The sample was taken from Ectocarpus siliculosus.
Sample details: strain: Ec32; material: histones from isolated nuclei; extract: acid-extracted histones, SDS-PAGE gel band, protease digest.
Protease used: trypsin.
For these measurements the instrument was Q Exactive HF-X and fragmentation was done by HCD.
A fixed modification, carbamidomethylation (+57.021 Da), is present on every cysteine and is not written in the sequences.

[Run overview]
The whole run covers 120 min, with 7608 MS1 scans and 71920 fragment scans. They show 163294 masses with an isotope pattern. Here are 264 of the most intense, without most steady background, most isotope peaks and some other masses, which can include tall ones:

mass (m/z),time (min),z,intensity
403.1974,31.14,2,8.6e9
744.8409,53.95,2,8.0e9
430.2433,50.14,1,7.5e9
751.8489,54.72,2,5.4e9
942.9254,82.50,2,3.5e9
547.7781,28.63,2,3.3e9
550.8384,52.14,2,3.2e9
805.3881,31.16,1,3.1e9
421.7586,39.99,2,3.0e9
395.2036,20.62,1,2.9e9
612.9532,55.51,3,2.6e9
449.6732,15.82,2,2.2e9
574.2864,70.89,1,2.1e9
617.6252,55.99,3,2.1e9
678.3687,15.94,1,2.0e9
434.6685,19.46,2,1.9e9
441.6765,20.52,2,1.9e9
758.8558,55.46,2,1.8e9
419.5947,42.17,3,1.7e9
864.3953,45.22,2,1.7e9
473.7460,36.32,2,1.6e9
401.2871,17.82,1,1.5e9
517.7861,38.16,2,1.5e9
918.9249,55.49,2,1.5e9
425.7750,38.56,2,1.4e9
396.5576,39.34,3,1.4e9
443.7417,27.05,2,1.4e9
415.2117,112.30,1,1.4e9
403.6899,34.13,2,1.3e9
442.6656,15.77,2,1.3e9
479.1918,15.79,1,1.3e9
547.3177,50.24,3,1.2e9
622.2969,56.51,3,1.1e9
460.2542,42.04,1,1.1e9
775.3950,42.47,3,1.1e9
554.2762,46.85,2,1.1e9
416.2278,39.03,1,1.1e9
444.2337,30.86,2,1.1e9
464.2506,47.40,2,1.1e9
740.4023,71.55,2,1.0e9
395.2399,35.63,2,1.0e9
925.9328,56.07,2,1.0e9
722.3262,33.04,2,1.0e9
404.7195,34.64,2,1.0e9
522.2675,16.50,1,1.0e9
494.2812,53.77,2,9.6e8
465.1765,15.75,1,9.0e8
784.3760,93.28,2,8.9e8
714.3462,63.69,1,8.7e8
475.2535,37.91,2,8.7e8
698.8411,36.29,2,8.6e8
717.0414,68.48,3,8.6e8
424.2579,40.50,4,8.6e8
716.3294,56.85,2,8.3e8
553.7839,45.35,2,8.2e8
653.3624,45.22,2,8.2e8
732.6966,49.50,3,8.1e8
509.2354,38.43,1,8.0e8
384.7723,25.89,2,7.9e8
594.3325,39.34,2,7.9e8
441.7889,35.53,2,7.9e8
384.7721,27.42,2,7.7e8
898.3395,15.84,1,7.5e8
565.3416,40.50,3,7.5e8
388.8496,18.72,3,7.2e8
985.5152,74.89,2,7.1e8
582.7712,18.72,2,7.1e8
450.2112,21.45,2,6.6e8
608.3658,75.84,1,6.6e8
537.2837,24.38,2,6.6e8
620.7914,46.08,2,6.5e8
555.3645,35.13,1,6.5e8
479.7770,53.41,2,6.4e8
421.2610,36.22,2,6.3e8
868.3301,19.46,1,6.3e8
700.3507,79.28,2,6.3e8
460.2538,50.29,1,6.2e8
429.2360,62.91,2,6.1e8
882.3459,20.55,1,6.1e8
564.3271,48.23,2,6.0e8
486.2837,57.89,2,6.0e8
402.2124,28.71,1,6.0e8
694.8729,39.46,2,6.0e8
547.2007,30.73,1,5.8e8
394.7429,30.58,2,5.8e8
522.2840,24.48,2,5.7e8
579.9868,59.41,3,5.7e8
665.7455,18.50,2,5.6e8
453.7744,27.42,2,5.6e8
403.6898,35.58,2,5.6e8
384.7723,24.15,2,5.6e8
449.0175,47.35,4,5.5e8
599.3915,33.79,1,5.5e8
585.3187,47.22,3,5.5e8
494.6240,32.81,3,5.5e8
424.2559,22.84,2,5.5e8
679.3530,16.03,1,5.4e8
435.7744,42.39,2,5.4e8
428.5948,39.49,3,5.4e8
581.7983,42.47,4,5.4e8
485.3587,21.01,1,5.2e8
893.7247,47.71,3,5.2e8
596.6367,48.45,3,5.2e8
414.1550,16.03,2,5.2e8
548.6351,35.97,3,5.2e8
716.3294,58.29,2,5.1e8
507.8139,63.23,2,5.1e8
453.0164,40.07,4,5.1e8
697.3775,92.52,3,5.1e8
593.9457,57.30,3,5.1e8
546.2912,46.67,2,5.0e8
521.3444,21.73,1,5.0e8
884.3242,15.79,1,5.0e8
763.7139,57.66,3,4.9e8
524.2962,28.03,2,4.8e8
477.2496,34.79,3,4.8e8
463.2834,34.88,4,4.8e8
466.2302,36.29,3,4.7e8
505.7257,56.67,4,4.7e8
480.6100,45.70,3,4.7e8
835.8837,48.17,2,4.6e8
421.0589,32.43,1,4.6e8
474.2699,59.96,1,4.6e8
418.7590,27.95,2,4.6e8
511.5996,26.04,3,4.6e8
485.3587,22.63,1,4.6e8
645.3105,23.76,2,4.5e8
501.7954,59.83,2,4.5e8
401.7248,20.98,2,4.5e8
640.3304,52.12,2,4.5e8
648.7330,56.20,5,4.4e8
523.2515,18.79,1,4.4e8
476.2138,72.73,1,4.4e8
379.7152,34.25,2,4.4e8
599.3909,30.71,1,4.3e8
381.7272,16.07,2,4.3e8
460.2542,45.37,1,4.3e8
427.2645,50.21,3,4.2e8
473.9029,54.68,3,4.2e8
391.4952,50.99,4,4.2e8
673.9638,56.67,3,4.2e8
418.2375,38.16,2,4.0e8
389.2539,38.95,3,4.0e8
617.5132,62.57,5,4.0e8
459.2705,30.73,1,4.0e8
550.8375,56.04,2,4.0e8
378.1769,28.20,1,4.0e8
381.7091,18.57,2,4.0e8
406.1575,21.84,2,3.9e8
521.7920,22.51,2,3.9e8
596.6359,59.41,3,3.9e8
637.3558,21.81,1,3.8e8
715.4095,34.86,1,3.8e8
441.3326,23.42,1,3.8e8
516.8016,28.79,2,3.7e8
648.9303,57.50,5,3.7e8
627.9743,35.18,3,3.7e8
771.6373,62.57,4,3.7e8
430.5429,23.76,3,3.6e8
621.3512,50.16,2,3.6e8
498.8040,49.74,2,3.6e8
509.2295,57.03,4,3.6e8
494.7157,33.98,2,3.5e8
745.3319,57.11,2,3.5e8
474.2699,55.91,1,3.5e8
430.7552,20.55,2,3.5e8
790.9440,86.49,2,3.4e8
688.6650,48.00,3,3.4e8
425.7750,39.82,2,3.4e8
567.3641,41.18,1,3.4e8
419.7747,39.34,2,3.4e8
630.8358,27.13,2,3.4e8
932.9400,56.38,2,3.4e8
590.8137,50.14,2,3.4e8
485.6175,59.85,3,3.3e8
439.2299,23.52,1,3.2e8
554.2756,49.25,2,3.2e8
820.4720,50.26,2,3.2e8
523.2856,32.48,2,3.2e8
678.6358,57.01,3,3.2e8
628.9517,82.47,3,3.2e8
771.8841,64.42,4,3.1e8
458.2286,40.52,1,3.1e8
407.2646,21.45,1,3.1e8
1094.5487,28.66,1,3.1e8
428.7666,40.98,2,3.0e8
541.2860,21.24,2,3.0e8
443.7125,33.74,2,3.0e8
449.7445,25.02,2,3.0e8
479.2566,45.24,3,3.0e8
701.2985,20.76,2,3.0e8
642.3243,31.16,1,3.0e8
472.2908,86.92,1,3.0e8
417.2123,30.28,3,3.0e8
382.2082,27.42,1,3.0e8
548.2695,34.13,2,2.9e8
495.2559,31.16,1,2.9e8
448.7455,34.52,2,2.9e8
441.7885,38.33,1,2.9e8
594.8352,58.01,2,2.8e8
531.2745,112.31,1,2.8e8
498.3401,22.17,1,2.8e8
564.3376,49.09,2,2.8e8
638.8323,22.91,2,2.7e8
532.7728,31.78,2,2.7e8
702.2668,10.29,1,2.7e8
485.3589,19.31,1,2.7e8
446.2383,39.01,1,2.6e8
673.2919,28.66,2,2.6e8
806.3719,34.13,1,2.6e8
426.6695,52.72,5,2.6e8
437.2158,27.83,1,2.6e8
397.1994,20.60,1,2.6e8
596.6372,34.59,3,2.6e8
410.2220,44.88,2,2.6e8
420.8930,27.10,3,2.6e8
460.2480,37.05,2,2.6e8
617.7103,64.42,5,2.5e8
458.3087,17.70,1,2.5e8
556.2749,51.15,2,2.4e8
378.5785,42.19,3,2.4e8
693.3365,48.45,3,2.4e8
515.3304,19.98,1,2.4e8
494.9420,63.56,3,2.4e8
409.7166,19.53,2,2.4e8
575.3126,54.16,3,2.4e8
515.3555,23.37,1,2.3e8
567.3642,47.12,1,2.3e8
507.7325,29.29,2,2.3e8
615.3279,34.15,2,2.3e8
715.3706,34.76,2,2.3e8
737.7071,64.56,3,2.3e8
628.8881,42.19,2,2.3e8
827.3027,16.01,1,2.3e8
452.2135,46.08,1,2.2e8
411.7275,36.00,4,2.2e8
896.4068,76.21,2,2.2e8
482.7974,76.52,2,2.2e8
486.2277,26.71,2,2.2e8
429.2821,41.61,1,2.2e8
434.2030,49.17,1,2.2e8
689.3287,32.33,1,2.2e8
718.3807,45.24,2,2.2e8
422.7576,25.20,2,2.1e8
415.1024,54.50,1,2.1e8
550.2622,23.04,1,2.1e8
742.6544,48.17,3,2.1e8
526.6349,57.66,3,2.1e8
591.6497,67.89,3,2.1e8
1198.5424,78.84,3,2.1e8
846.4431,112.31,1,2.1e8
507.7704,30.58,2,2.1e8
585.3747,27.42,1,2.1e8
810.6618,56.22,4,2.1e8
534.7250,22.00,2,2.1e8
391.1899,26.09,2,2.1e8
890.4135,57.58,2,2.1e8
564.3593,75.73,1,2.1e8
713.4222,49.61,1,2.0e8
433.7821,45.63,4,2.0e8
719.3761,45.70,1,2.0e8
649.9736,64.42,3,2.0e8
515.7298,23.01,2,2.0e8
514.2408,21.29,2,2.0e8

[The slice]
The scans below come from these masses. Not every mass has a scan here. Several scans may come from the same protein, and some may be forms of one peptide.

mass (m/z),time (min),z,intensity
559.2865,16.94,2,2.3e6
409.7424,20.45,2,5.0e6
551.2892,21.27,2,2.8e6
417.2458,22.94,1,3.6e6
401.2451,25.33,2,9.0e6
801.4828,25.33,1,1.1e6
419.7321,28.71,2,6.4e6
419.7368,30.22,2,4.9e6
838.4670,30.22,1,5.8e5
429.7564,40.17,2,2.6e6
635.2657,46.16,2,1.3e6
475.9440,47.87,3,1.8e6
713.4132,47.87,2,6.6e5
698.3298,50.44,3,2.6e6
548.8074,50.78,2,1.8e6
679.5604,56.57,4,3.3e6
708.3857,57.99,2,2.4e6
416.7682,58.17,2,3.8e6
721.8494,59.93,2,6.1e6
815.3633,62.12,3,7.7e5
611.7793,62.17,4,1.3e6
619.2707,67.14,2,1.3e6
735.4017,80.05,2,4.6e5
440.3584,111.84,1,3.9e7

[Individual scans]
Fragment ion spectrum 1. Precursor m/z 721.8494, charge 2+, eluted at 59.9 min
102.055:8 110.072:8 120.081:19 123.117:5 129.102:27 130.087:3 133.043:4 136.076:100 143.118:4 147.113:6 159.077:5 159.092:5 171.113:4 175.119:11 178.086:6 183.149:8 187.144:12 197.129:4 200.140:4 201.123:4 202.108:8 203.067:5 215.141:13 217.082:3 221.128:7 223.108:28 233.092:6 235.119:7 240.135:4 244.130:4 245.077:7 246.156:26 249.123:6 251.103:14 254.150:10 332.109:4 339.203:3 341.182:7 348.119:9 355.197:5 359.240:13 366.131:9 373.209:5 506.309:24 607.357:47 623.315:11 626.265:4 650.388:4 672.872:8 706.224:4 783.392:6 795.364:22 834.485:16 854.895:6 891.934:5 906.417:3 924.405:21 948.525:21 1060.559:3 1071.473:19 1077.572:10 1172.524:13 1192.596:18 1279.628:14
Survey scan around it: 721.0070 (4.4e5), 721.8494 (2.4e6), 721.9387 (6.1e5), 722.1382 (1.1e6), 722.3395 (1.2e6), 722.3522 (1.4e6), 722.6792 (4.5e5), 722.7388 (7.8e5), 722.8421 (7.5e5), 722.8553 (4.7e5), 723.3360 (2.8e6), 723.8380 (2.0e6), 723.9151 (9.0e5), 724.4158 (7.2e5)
Peak identities: y2 +RA (246.16) | y3 +I (359.24) | y4 +F (506.31) | y5 +T (607.36) | y7 +NL (834.49) | y8 +N (948.53) | y9 +E (1077.57) | y10 +D (1192.60) | y11 +S (1279.63) | b2 +YS (251.10) | b3 +D (366.13) | b2-H2O (233.09) | b3-H2O (348.12) | a2 (223.11) | int LT-CO (187.14) | int LT-H2O (197.13) | int SD (203.07) | int LT (215.14) | int DE-CO (217.08) | int TF-CO (221.13) | int DE (245.08) | int TF (249.12) | int SDE (332.11) | imm. E (102.06) | imm. F (120.08) | imm. Y (136.08)
Interpretation: YSDENNLTFIRA
Certainty: 99%
Close rivals: n/a

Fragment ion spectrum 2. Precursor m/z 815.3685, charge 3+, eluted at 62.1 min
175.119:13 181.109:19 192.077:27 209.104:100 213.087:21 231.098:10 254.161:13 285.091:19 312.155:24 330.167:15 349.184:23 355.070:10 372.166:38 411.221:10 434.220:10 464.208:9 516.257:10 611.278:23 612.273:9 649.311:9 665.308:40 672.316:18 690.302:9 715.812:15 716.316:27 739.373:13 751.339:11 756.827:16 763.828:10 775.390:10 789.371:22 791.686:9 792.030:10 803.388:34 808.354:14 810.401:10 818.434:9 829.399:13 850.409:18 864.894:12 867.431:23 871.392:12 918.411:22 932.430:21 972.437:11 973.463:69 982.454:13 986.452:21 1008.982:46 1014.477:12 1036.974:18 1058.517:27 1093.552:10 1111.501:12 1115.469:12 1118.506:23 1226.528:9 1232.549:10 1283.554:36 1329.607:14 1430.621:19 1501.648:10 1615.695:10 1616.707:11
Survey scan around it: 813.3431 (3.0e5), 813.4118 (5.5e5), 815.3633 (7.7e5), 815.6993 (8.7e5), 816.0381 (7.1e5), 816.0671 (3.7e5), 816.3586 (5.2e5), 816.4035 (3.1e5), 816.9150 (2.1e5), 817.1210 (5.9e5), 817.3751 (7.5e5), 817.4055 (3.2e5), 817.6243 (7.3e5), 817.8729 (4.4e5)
Peak identities: y1 +R (175.12) | y3 +SS (349.18) | y4 +D (464.21) | y5 +F (611.28) | y6 +K (739.37) | y7 +A (810.40) | y8 +G (867.43) | y8++ (434.22) | y9 +D (982.45) | y10 +E (1111.50) | y11 +D (1226.53) | y12 +G (1283.55) | y13 +F (1430.62) | y13++ (715.81) | y14 +A (1501.65) | y14++ (751.34) | y15 +N (1615.70) | y15++ (808.35) | y16++ +L (864.89) | y18++ +GW (986.45) | y19++ +T (1036.97) | y20++ +Y (1118.51) | y21+++ +H (791.69) | b2 +AH (209.10) | b3 +Y (372.17) | b6 +TGW (716.32) | b7 +L (829.40) | b9 +NA (1014.48) | y8-NH3 (850.41) | a2 (181.11) | y15 M+1 (1616.71)
Interpretation: AHYTGWLNAFGDEDGAKFDSSR
Certainty: 99%
Close rivals: n/a

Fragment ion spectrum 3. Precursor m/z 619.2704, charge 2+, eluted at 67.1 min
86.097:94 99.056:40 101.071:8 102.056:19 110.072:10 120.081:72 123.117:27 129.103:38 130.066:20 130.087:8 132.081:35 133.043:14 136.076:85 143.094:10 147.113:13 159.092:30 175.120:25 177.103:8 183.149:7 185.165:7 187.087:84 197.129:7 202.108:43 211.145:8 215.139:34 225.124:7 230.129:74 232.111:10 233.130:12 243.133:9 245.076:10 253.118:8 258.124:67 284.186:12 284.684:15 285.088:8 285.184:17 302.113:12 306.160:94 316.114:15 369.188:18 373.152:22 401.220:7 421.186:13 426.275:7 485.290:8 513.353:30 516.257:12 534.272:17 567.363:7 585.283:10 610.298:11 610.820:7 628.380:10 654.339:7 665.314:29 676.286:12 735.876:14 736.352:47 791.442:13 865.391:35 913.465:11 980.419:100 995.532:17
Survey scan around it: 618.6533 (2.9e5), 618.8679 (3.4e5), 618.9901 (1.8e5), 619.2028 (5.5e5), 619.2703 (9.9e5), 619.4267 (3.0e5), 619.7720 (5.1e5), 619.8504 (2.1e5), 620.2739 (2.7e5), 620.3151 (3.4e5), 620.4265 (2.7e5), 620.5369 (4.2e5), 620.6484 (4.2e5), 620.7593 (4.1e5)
Peak identities: y1 +R (175.12) | y2 +M (306.16) | y3 +D (421.19) | y4 +L (534.27) | y5 +M (665.31) | y6 +A (736.35) | y7 +E (865.39) | y8 +D (980.42) | b2 +AW (258.12) | b3 +D (373.15) | y4-H2O (516.26) | a2 (230.13) | int DE (245.08) | int WD (302.11) | int DEA (316.11) | imm. L/I (86.10) | imm. E (102.06) | imm. W (159.09)
Interpretation: AWDEAMLDMR
Certainty: 99%
Close rivals: n/a

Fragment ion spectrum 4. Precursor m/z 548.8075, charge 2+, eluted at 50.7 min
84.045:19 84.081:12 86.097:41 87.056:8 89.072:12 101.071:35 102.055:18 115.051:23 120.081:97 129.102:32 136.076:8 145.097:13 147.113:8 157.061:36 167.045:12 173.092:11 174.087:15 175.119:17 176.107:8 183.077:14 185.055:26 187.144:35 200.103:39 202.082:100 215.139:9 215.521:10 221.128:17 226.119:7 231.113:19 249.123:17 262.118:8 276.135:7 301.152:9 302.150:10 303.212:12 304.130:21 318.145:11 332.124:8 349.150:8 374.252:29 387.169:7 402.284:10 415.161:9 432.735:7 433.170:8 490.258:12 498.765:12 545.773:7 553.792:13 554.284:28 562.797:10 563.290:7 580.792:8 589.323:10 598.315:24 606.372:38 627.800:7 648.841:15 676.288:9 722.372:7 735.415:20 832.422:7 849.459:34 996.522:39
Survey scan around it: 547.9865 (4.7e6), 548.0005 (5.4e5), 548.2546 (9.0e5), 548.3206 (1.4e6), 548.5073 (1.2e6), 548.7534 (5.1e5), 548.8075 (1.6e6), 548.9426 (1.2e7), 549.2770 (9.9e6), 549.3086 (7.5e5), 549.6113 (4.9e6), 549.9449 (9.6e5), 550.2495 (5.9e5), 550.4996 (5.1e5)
Peak identities: no ion series assigned
Interpretation: not identified
Some peaks fit a peptide that may have been co-isolated: SNFTAQFNEGFVRK, charge 3, m/z 548.94; its peaks: y1 (147.11) | b2 (202.08) | y2 (303.21) | b3 (349.15) | y3 (402.28) | y5 (606.37) | y6 (735.42) | y7 (849.46) | y8 (996.52)

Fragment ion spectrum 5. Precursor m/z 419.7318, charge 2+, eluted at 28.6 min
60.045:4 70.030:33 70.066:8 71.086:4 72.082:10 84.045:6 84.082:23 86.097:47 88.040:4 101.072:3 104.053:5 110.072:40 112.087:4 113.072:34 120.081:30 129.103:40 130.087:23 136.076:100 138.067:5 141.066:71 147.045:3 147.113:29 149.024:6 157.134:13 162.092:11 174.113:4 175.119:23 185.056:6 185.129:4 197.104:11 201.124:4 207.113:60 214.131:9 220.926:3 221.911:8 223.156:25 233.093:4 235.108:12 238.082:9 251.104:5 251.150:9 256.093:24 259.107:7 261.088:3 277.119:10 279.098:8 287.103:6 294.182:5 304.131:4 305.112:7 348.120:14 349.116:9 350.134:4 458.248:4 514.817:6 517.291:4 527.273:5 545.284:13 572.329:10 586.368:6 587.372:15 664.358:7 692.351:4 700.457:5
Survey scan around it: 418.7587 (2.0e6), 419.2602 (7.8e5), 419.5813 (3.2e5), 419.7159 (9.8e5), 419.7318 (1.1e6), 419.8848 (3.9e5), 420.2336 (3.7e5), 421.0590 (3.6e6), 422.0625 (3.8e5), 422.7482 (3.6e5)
Peak identities: y1 +K (147.11) | y2 +F (294.18) | b2 +GR (214.13) | b4 +PF (458.25) | b5 +S (545.28) | b6 +F (692.35) | y1-H2O (129.10) | y1-NH3 (130.09) | b2-NH3 (197.10) | b5-H2O (527.27) | a5 (517.29) | a6 (664.36) | imm. S (60.05) | imm. P (70.07) | imm. K-NH3 (84.08) | imm. R-NH3 (112.09) | imm. F (120.08)
Interpretation: GRPFSFK
Certainty: 60%
Close rivals: other (40%)

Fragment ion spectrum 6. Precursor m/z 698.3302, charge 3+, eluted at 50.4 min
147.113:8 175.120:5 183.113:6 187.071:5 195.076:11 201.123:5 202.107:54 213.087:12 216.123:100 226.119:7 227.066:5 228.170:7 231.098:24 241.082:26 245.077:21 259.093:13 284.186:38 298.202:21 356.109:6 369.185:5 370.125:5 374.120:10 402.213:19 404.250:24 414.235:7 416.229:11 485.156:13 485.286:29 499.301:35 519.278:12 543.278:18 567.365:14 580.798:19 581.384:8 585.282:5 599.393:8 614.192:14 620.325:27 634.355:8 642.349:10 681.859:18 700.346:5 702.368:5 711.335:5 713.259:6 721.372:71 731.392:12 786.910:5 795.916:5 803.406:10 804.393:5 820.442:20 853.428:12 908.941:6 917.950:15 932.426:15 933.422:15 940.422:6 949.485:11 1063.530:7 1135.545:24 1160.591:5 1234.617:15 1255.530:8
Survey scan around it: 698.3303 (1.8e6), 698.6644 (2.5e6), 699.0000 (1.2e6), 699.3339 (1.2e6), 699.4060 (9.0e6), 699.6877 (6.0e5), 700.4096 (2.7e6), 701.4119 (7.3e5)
Peak identities: y1 +K (147.11) | y4 +SGL (404.25) | y5 +D (519.28) | y6 +T (620.33) | y7 +T (721.37) | y8 +V (820.44) | y9 +E (949.49) | y11 +GE (1135.55) | y12 +V (1234.62) | y13++ +K (681.86) | y14++ +V (731.39) | y15++ +E (795.92) | y16++ +D (853.43) | y17++ +E (917.95) | b2 +EE (259.09) | y8-NH3++ (402.21) | y15-H2O++ (786.91) | y17-H2O++ (908.94) | b2-H2O (241.08) | b3-H2O (370.13) | b4-H2O (485.16) | b5-H2O (614.19) | b6-H2O (713.26) | b8-H2O (940.42) | b11-H2O (1255.53) | a2 (231.10) | int VT-H2O (183.11) | int GE (187.07) | int VT (201.12) | int ED-H2O (227.07) | int VK (228.17) | int ED (245.08) | int EED-H2O (356.11) | int EED (374.12) | int KVGE (414.24)
Interpretation: EEEDEVKVGEEVTTDSGLK
Certainty: 99%
Close rivals: n/a

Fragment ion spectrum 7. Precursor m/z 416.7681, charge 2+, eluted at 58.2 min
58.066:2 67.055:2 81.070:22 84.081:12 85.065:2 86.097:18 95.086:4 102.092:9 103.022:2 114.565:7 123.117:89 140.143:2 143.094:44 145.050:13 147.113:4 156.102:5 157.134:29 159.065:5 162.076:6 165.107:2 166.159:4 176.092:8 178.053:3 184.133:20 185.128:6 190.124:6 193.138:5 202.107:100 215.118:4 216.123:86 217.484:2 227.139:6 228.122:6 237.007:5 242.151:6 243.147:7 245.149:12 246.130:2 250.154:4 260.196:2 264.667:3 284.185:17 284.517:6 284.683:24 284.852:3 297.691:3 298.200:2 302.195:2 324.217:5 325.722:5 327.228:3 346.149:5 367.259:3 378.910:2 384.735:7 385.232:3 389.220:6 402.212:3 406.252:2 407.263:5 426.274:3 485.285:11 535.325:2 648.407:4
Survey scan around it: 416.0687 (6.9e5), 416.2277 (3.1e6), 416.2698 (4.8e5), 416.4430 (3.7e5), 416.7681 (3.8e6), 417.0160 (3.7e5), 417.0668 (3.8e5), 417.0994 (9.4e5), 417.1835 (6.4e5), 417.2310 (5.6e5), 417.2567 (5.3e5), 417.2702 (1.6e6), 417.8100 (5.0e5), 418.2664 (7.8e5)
Peak identities: y1 +K (147.11) | y2 +I (260.20) | y3 +F (407.26) | y4 +Q (535.33) | y5 +I (648.41) | b2 +AI (185.13) | b4 +IQ (426.27) | a2 (157.13) | imm. K-NH3 (84.08) | imm. L/I (86.10)
Interpretation: AIIQFIK
Certainty: 85%
Close rivals: other (15%)

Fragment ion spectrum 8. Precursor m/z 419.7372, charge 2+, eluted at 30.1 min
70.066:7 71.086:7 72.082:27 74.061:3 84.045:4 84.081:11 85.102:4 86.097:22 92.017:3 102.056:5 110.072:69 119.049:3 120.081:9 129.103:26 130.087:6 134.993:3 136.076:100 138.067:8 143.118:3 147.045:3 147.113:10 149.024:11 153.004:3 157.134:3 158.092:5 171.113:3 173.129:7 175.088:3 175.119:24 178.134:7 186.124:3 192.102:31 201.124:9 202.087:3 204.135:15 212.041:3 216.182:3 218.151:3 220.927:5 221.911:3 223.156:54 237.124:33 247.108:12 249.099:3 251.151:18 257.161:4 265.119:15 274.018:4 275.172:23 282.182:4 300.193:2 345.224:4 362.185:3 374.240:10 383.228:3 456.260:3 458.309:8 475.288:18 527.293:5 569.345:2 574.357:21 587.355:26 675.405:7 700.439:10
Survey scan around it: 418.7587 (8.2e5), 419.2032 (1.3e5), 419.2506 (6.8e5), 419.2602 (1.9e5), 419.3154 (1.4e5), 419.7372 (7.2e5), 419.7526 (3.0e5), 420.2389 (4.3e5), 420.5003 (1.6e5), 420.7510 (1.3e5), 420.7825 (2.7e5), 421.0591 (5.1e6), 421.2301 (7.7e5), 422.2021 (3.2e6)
Peak identities: y1 +K (147.11) | y2 +G (204.14) | y3 +A (275.17) | y4 +V (374.24) | y5 +T (475.29) | y6 +V (574.36) | y7 +T (675.41) | b2 +YT (265.12) | y1-H2O (129.10) | y1-NH3 (130.09) | y2-H2O (186.12) | y3-H2O (257.16) | b2-H2O (247.11) | a2 (237.12) | int VTV-H2O (282.18) | int VTV (300.19) | imm. V (72.08) | imm. T (74.06) | imm. K-NH3 (84.08) | imm. Y (136.08)
Interpretation: YTVTVAGK
Certainty: 99%
Close rivals: n/a

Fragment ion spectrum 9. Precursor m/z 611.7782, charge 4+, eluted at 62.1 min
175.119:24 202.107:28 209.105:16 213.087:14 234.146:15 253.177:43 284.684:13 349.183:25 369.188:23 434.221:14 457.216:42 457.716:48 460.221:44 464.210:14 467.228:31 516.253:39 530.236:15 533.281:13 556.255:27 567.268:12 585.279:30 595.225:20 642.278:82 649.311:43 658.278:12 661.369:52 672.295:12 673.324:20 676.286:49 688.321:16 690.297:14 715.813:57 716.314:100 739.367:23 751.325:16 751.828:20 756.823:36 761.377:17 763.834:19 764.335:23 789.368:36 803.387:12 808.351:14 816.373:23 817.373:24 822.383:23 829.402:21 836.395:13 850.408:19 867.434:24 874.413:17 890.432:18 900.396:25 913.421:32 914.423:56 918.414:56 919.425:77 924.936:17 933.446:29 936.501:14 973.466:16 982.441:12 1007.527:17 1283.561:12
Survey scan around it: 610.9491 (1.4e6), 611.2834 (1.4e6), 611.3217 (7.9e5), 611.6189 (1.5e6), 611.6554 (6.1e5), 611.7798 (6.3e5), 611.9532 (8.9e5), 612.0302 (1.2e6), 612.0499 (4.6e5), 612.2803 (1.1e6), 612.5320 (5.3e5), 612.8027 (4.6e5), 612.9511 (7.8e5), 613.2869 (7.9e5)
Same neutral mass as scan 2, in a different charge state and at about the same time. The peaks in common include that scan's y4, y6, y8, y8++, y12, y13++, y14++ and y15++.
Peak identities: y1 +R (175.12) | y3 +SS (349.18) | y4 +D (464.21) | y6 +KF (739.37) | y8 +GA (867.43) | y8++ (434.22) | y10++ +ED (556.26) | y12 +GD (1283.56) | y12++ (642.28) | y13++ +F (715.81) | y14++ +A (751.33) | y15++ +N (808.35) | b2 +AH (209.11) | b5 +YTG (530.24) | b6 +W (716.31) | b7 +L (829.40) | y8-NH3 (850.41) | a6 (688.32) | y14++ M+1 (751.83)
Interpretation: AHYTGWLNAFGDEDGAKFDSSR
Certainty: 99%
Close rivals: n/a

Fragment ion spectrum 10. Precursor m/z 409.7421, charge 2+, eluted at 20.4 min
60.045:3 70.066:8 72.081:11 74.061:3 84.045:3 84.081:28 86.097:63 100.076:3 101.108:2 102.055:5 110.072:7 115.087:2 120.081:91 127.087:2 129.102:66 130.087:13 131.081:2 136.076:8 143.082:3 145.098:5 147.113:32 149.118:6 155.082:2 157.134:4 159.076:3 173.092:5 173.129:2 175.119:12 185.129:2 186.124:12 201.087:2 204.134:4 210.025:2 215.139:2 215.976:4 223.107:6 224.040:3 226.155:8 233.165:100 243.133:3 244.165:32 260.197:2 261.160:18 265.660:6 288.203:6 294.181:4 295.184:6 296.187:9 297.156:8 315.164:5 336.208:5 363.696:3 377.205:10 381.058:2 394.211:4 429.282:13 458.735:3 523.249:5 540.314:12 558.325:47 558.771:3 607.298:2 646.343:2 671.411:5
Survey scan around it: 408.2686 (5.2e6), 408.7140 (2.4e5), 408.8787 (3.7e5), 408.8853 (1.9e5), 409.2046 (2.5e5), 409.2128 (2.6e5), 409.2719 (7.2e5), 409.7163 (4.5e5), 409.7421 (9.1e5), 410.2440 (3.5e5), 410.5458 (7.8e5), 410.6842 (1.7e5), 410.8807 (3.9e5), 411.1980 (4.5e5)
Peak identities: y1 +K (147.11) | y2 +P (244.17) | y4 +GK (429.28) | y5 +E (558.33) | y6 +I (671.41) | y6++ (336.21) | b2 +FI (261.16) | y1-H2O (129.10) | y1-NH3 (130.09) | y2-H2O (226.16) | y5-H2O (540.31) | a2 (233.17) | int GK (186.12) | int IE-CO (215.14) | int IE (243.13) | int EGK-H2O (297.16) | int EGK (315.16) | imm. P (70.07) | imm. E-H2O (84.05) | imm. K-NH3 (84.08) | imm. L/I (86.10) | imm. K (101.11) | imm. E (102.06) | imm. F (120.08)
Interpretation: FIEGKPK
Certainty: 80%
Close rivals: other (20%)

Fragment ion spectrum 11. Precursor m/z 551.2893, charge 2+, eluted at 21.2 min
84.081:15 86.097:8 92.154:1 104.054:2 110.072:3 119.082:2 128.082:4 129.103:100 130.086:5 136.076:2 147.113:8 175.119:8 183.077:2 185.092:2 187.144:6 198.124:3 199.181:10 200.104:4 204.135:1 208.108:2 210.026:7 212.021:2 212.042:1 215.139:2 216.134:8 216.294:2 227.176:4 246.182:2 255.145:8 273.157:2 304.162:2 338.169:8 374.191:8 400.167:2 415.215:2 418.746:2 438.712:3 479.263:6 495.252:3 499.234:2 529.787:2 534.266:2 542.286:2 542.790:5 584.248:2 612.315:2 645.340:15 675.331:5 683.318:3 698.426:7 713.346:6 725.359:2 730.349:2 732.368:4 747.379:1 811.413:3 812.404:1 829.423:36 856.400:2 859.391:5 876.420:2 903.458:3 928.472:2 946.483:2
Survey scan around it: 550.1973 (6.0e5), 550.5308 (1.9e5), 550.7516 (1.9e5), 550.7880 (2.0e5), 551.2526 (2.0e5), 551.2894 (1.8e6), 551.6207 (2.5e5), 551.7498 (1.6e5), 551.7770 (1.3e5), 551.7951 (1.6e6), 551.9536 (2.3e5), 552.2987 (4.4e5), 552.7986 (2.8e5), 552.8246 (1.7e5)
Peak identities: y1 +K (147.11) | y2 +V (246.18) | y6 (645.34) | y7 +S (732.37) | y8 +P (829.42) | y8++ (415.22) | y9++ +K (479.26) | b3 +GSK (273.16) | b8 (725.36) | b9 +M (856.40) | y1-H2O (129.10) | y1-NH3 (130.09) | y8-H2O (811.41) | y8-NH3 (812.40) | b3-H2O (255.15) | parent-H2O++ (542.29) | int PGNM (400.17) | int PGNMV (499.23) | int PSPGNM (584.25) | imm. K-NH3 (84.08) | imm. M (104.05)
Interpretation: GSKPSPGNMVK
Certainty: 99%
Close rivals: n/a

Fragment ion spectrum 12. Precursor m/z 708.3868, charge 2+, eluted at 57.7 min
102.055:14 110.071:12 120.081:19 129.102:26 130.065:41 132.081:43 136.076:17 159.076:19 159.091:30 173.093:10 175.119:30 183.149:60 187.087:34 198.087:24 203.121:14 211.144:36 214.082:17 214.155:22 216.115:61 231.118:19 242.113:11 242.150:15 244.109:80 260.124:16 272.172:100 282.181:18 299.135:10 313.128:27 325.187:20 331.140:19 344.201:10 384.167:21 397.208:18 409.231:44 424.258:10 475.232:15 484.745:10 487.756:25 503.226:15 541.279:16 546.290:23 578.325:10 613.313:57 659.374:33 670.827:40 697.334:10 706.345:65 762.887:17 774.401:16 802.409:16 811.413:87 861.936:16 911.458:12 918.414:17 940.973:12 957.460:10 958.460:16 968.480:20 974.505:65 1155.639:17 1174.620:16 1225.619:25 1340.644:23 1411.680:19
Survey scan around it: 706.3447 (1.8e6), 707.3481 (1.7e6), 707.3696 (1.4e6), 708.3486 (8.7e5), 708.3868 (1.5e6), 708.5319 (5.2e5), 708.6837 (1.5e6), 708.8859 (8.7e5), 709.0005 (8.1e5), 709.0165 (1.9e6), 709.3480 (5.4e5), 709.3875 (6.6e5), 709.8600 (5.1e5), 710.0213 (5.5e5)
Peak identities: y1 +R (175.12) | y9 (974.51) | y9++ (487.76) | y11 +TV (1174.62) | b2 +QI (242.15) | b3-H2O (325.19) | b4-H2O (424.26) | a2 (214.16) | imm. Y (136.08)
Interpretation: QITVPPQLGYGSR
Certainty: 40%
Close rivals: other (60%)

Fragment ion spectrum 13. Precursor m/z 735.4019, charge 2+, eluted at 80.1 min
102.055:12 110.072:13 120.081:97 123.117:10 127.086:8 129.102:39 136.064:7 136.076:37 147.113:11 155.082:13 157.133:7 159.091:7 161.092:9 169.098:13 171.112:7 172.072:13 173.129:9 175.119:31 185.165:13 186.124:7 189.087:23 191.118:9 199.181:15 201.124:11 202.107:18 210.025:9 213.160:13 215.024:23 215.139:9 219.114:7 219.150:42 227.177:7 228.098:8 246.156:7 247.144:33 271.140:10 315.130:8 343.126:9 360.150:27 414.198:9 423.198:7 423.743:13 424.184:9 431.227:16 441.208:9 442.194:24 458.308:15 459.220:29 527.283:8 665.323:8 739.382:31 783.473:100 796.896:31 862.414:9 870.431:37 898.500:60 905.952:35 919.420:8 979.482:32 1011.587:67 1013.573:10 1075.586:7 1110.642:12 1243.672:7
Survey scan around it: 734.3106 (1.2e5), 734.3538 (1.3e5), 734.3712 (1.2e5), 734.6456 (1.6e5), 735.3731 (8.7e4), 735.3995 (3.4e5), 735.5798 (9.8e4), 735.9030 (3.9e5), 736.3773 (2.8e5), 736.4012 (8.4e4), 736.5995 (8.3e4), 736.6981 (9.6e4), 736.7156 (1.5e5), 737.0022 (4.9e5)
Peak identities: y1 +R (175.12) | y2 +A (246.16) | y4 +LV (458.31) | y7 +PLD (783.47) | y8 +D (898.50) | y9 +I (1011.59) | y10 +V (1110.64) | b2 +ST (189.09) | b4 +GN (360.15) | b5 +V (459.22) | b3-H2O (228.10) | b4-NH3 (343.13) | b5-H2O (441.21) | b5-NH3 (442.19) | a2 (161.09) | a5 (431.23) | int GNV (271.14)
Interpretation: STGNVIDPLDLVAR
Certainty: 99%
Close rivals: n/a

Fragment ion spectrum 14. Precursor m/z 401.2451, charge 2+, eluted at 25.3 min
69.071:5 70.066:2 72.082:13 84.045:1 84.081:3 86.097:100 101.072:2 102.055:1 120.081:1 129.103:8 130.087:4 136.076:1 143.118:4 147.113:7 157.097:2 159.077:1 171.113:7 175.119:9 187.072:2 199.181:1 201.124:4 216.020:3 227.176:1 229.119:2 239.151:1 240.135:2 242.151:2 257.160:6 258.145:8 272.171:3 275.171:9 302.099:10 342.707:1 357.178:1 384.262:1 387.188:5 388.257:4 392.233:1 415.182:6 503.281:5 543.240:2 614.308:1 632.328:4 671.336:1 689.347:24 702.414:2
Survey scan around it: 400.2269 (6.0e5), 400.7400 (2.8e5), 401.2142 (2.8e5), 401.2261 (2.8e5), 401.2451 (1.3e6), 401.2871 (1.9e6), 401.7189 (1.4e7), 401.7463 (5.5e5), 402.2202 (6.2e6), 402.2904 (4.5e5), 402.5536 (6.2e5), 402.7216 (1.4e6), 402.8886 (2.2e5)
Peak identities: y1 +K (147.11) | y7 (702.41) | b2 +VG (157.10) | b3 +T (258.15) | y1-NH3 (130.09) | y7-H2O++ (342.71) | b3-H2O (240.14) | a2 (129.10) | parent-H2O++ (392.23) | int GT (159.08) | imm. V (72.08) | imm. Q-NH3 (84.05) | imm. K-NH3 (84.08) | imm. L/I (86.10) | imm. Q (101.07)
Interpretation: VGTGQVIK
Certainty: 90%
Close rivals: n/a

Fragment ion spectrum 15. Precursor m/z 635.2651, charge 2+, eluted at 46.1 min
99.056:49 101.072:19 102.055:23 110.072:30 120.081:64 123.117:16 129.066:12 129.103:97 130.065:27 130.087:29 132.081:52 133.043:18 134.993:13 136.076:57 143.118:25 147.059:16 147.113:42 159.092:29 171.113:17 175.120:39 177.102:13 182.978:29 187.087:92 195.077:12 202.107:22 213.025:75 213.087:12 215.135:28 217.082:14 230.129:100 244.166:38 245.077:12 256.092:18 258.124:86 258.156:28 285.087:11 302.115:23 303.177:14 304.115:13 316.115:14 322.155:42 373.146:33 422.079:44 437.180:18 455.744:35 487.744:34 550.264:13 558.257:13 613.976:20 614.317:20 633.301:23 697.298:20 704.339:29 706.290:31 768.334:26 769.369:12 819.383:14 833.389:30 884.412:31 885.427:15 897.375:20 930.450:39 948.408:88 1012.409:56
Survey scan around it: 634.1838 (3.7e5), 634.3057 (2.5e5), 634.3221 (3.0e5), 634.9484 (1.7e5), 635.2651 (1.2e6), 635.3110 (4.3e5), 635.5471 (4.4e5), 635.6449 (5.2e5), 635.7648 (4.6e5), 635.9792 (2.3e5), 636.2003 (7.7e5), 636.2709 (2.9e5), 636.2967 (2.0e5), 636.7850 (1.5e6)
Compared with scan 3, this peptide measures about 31.99 Da heavier. Shared peaks include that scan's b2, b3 and y1. Moved by the same mass: that scan's y5 to 697.30, y6 to 768.33, y7 to 897.38, y8 to 1012.41.
Peak identities: y1 +R (175.12) | y2 +M[+15.9949] (322.16) | y3 +D (437.18) | y4 +L (550.26) | y5 +M[+15.9949] (697.30) | y6 +A (768.33) | y7 +E (897.38) | y8 +D (1012.41) | b2 +AW (258.12) | b3 +D (373.15) | y2-CH4SO (258.16) | y5-CH4SO (633.30) | y6-CH4SO (704.34) | y8-CH4SO (948.41) | a2 (230.13) | int DEA (316.12) | imm. E (102.06) | imm. W (159.09)
Interpretation: AWDEAM[+15.9949]LDM[+15.9949]R
Certainty: 99%
Close rivals: n/a

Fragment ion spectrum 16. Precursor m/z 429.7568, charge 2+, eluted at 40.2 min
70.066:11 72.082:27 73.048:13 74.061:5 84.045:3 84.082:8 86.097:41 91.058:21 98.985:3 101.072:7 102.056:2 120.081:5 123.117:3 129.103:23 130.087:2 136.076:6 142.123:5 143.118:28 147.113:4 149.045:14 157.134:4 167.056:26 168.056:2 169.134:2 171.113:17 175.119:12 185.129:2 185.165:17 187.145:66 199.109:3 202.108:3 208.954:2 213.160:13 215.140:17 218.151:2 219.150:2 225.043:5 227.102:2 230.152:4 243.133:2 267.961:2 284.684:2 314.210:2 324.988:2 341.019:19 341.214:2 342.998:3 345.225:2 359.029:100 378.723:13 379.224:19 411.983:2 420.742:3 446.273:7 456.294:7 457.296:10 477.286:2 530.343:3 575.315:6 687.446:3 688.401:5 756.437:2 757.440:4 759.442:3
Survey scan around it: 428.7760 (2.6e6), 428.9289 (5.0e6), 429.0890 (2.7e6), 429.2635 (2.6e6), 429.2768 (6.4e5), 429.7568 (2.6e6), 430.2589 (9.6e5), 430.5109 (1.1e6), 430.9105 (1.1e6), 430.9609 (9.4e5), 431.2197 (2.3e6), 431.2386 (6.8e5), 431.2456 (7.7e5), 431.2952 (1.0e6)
Peak identities: y1 +R (175.12) | y3 +GL (345.23) | y4 +T (446.27) | y5 +E (575.32) | y6 +L (688.40) | y7 +A (759.44) | b2 +VA (171.11) | a2 (143.12) | imm. V (72.08) | imm. T (74.06) | imm. E-H2O (84.05) | imm. L/I (86.10) | imm. E (102.06)
Interpretation: VALETGLR
Certainty: 99%
Close rivals: n/a

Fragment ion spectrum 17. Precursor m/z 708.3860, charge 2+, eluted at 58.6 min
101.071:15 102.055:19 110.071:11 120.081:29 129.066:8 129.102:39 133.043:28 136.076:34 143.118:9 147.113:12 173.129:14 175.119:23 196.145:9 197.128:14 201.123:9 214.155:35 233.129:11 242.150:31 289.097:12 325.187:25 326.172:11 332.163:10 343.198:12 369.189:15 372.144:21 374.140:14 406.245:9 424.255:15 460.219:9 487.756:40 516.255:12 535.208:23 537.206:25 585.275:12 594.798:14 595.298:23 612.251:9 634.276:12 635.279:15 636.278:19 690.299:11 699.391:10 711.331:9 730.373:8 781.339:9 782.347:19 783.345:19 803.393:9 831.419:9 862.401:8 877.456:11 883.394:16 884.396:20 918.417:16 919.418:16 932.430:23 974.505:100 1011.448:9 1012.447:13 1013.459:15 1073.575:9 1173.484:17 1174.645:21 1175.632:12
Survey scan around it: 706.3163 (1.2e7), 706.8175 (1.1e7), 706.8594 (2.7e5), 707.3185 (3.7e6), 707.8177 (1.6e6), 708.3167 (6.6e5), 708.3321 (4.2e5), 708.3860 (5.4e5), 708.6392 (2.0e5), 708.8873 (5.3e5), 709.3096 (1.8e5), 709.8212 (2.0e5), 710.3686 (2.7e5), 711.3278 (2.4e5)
Peak identities: y1 +R (175.12) | y8 (877.46) | y9 +P (974.51) | y9++ (487.76) | y10 +V (1073.58) | b2 +QI (242.15) | b3 +T (343.20) | b3-H2O (325.19) | b3-NH3 (326.17) | b4-H2O (424.26) | a1 (101.07) | a2 (214.16) | imm. Y (136.08)
Interpretation: QITVPPQLGYGSR
Certainty: 90%
Close rivals: n/a

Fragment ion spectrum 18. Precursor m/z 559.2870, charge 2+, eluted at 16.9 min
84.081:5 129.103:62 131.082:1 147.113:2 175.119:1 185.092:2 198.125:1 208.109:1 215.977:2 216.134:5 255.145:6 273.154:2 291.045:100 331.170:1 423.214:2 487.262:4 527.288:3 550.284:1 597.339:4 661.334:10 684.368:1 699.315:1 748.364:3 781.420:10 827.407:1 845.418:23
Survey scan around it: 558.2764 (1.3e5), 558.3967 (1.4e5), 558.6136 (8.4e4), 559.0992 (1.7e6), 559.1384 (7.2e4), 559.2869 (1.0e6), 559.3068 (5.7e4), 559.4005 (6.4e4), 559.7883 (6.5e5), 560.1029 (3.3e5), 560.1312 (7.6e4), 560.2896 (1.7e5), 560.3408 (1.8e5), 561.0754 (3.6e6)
Against scan 11, the neutral mass is about 16.00 Da heavier. The peaks in common include that scan's b3 and y1. Shifted by that mass, divided by the ion's charge: scan 11's y6 to 661.33, y7 to 748.36, y8 to 845.42, y8++ to 423.21, y9++ to 487.26.
Peak identities: y1 +K (147.11) | y6 (661.33) | y6++ (331.17) | y7 +S (748.36) | y8 +P (845.42) | y8++ (423.21) | y9++ +K (487.26) | b3 +GSK (273.15) | y1-H2O (129.10) | y6-CH4SO (597.34) | y7-CH4SO (684.37) | y8-CH4SO (781.42) | y8-H2O (827.41) | b3-H2O (255.15) | parent-CH4SO++ (527.29) | parent-H2O++ (550.28) | imm. K-NH3 (84.08)
Interpretation: GSKPSPGNM[+15.9949]VK
Certainty: 99%
Close rivals: n/a

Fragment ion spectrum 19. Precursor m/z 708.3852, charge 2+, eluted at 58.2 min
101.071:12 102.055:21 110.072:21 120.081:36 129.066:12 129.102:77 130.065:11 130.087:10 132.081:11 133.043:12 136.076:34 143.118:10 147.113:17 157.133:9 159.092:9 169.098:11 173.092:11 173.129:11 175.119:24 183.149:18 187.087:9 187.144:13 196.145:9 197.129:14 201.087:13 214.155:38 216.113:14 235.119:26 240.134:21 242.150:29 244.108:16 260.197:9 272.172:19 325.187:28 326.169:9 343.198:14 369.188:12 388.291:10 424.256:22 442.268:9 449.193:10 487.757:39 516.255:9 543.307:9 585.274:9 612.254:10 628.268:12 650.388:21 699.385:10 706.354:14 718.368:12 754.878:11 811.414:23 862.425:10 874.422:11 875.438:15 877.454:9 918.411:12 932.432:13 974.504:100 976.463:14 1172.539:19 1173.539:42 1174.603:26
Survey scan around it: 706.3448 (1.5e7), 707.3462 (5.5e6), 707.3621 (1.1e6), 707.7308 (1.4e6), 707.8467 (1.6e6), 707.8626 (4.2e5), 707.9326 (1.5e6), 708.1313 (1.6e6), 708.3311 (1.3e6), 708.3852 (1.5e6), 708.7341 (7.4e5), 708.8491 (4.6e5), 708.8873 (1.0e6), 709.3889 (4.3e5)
Same precursor as scan 17 and at about the same time. Shared peaks include that scan's b2, b3, y1, y8, y9 and y9++.
Peak identities: y1 +R (175.12) | y8 (877.45) | y9 +P (974.50) | y9++ (487.76) | b2 +QI (242.15) | b3 +T (343.20) | b4 +V (442.27) | b3-H2O (325.19) | b3-NH3 (326.17) | b4-H2O (424.26) | a1 (101.07) | a2 (214.16) | parent-H2O++ (699.39) | imm. Y (136.08)
Interpretation: QITVPPQLGYGSR
Certainty: 80%
Close rivals: other (20%)

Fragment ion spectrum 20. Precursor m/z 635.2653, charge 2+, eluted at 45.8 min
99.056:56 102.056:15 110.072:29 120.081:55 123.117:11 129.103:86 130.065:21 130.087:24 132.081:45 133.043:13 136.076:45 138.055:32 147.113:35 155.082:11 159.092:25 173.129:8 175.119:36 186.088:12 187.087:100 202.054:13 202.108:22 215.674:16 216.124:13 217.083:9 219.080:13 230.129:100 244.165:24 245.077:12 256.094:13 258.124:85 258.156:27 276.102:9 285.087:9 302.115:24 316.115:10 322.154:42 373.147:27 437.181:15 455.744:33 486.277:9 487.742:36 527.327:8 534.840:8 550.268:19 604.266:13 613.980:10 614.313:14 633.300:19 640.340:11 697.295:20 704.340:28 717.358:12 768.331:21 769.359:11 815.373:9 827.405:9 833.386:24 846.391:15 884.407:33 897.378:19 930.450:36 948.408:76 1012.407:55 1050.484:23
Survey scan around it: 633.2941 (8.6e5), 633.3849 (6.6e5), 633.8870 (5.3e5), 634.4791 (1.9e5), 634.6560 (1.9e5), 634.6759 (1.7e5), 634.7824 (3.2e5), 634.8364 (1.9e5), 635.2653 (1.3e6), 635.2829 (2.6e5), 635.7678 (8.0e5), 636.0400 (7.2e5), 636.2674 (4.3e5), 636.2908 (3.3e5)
The same precursor as scan 15 and at about the same time. Recurring here: scan 15's y1, y2, y3, y4, y5, y6, y7 and y8.
Peak identities: y1 +R (175.12) | y2 +M[+15.9949] (322.15) | y3 +D (437.18) | y4 +L (550.27) | y5 +M[+15.9949] (697.30) | y6 +A (768.33) | y7 +E (897.38) | y8 +D (1012.41) | b2 +AW (258.12) | b3 +D (373.15) | y2-CH4SO (258.16) | y5-CH4SO (633.30) | y6-CH4SO (704.34) | y7-CH4SO (833.39) | y8-CH4SO (948.41) | a2 (230.13) | int DEA (316.12) | imm. E (102.06) | imm. W (159.09)
Interpretation: AWDEAM[+15.9949]LDM[+15.9949]R
Certainty: 99%
Close rivals: n/a

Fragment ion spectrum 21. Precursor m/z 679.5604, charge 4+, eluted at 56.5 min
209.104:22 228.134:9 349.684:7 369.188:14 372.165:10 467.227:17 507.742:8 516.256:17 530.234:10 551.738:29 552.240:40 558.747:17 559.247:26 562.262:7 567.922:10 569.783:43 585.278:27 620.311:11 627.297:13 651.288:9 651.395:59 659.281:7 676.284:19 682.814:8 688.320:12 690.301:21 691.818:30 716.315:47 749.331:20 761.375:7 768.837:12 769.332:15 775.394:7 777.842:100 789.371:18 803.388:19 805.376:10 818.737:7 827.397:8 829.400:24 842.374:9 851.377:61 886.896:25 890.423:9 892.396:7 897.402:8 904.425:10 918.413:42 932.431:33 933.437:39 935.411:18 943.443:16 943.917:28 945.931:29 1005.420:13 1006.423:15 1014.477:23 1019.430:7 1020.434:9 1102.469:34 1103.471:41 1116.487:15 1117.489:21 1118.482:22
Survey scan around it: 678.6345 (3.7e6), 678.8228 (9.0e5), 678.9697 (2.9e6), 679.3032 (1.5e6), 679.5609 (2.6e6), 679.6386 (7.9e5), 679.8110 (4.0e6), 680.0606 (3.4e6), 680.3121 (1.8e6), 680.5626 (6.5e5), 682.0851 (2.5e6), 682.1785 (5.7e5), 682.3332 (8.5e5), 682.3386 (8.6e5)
Against scan 9, the neutral mass is about 271.13 Da heavier. Shared peaks include scan 9's b2, b5, b6 and b7. Moved by the same mass, divided by the ion's charge: scan 9's y3 to 620.31 (y5 here), y8++ to 569.78 (y10++ here), y10++ to 691.82 (y12++ here), y12++ to 777.84 (y14++ here), y13++ to 851.38 (y15++ here).
Peak identities: y5 (620.31) | y10++ (569.78) | y11++ +D (627.30) | y12++ +E (691.82) | y13++ +D (749.33) | y14++ +G (777.84) | y15++ +F (851.38) | y15+++ (567.92) | y16++ +A (886.90) | y17++ +N (943.92) | b2 +AH (209.10) | b3 +Y (372.17) | b5 +TG (530.23) | b6 +W (716.32) | b7 +L (829.40) | b8 +N (943.44) | b9 +A (1014.48) | b9++ (507.74) | y4-NH3 (516.26) | y12-H2O++ (682.81) | y14-H2O++ (768.84) | y14-NH3++ (769.33) | y15-H2O++ (842.37) | y17-NH3++ (935.41) | a6 (688.32) | int LN (228.13)
Interpretation: AHYTGWLNAFGDEDGAKFDSSRDR
Certainty: 99%
Close rivals: n/a

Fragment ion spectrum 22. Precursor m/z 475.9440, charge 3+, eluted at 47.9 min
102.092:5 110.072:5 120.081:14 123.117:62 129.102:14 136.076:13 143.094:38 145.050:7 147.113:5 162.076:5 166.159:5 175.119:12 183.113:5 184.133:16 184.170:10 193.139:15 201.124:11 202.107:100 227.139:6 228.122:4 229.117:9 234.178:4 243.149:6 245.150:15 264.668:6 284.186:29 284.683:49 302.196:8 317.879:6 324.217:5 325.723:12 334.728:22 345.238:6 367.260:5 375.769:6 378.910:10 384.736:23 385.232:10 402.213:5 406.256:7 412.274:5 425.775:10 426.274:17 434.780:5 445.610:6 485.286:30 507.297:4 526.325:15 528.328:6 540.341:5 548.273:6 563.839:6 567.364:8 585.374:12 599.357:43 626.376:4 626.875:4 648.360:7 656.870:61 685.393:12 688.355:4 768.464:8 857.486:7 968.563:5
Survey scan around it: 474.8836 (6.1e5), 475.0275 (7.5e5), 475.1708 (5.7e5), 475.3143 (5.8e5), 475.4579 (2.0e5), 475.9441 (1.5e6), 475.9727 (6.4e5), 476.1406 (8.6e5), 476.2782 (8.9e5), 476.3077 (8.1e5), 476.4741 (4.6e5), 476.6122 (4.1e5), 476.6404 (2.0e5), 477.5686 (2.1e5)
Peak identities: y1 +R (175.12) | y5 (548.27) | y8 +PLV (857.49) | y9++ +R (507.30) | y10++ +L (563.84) | y11++ +A (599.36) | y12++ +D (656.87) | b2 +ID (229.12) | y12-NH3++ (648.36) | a2 (201.12)
Interpretation: IDALRPLVNSTAR
Certainty: 99%
Close rivals: n/a

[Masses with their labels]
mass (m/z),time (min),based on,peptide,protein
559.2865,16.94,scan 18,GSKPSPGNM[+15.9949]VK,FKB2
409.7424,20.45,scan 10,FIEGKPK (uncertain),"psbW, if the peptide is right"
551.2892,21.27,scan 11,GSKPSPGNMVK,FKB2
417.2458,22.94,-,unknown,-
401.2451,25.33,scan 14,VGTGQVIK,FKB2
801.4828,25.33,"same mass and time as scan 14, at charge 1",VGTGQVIK,FKB2
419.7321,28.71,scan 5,GRPFSFK (uncertain),"FKB2, if the peptide is right"
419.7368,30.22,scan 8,YTVTVAGK,FKB2
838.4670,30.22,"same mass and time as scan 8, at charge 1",YTVTVAGK,FKB2
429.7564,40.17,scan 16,VALETGLR,RpsO (D8LI83)
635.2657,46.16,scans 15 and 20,AWDEAM[+15.9949]LDM[+15.9949]R,FKB2
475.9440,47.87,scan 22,IDALRPLVNSTAR,RpsO (D8LI83)
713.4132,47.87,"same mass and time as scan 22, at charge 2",IDALRPLVNSTAR,RpsO (D8LI83)
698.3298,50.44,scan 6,EEEDEVKVGEEVTTDSGLK,FKB2
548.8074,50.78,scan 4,unknown,-
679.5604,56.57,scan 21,AHYTGWLNAFGDEDGAKFDSSRDR,FKB2
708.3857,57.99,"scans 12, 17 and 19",QITVPPQLGYGSR,FKB2
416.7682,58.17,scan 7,AIIQFIK,psbW
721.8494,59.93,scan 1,YSDENNLTFIRA,psbW
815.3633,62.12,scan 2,AHYTGWLNAFGDEDGAKFDSSR,FKB2
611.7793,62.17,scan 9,AHYTGWLNAFGDEDGAKFDSSR,FKB2
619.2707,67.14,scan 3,AWDEAMLDMR,FKB2
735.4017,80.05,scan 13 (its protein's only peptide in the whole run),STGNVIDPLDLVAR,MetRS (rests on one peptide)
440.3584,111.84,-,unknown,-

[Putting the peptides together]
- Scans 1 and 7: 2 peptides of Photosystem II reaction center Psb28 protein (psbW, D1J711). These scans cover residues 3-9 and 103-114 of its 114 residues. Scan 10 may belong here too.
- Scans 2, 3, 6, 8, 9, 11, 14, 15, 17, 18, 20 and 21: 8 peptides of peptidylprolyl isomerase (FKB2, D7FVA7). These scans cover residues 91-152, 160-177 and 183-195 of its 218 residues. Scans 5, 12 and 19 may belong here too.
- Scans 16 and 22: 2 peptides of RpsO (Esi_0206_0030, D8LI83). These scans cover residues 45-57 and 91-98 of its 98 residues.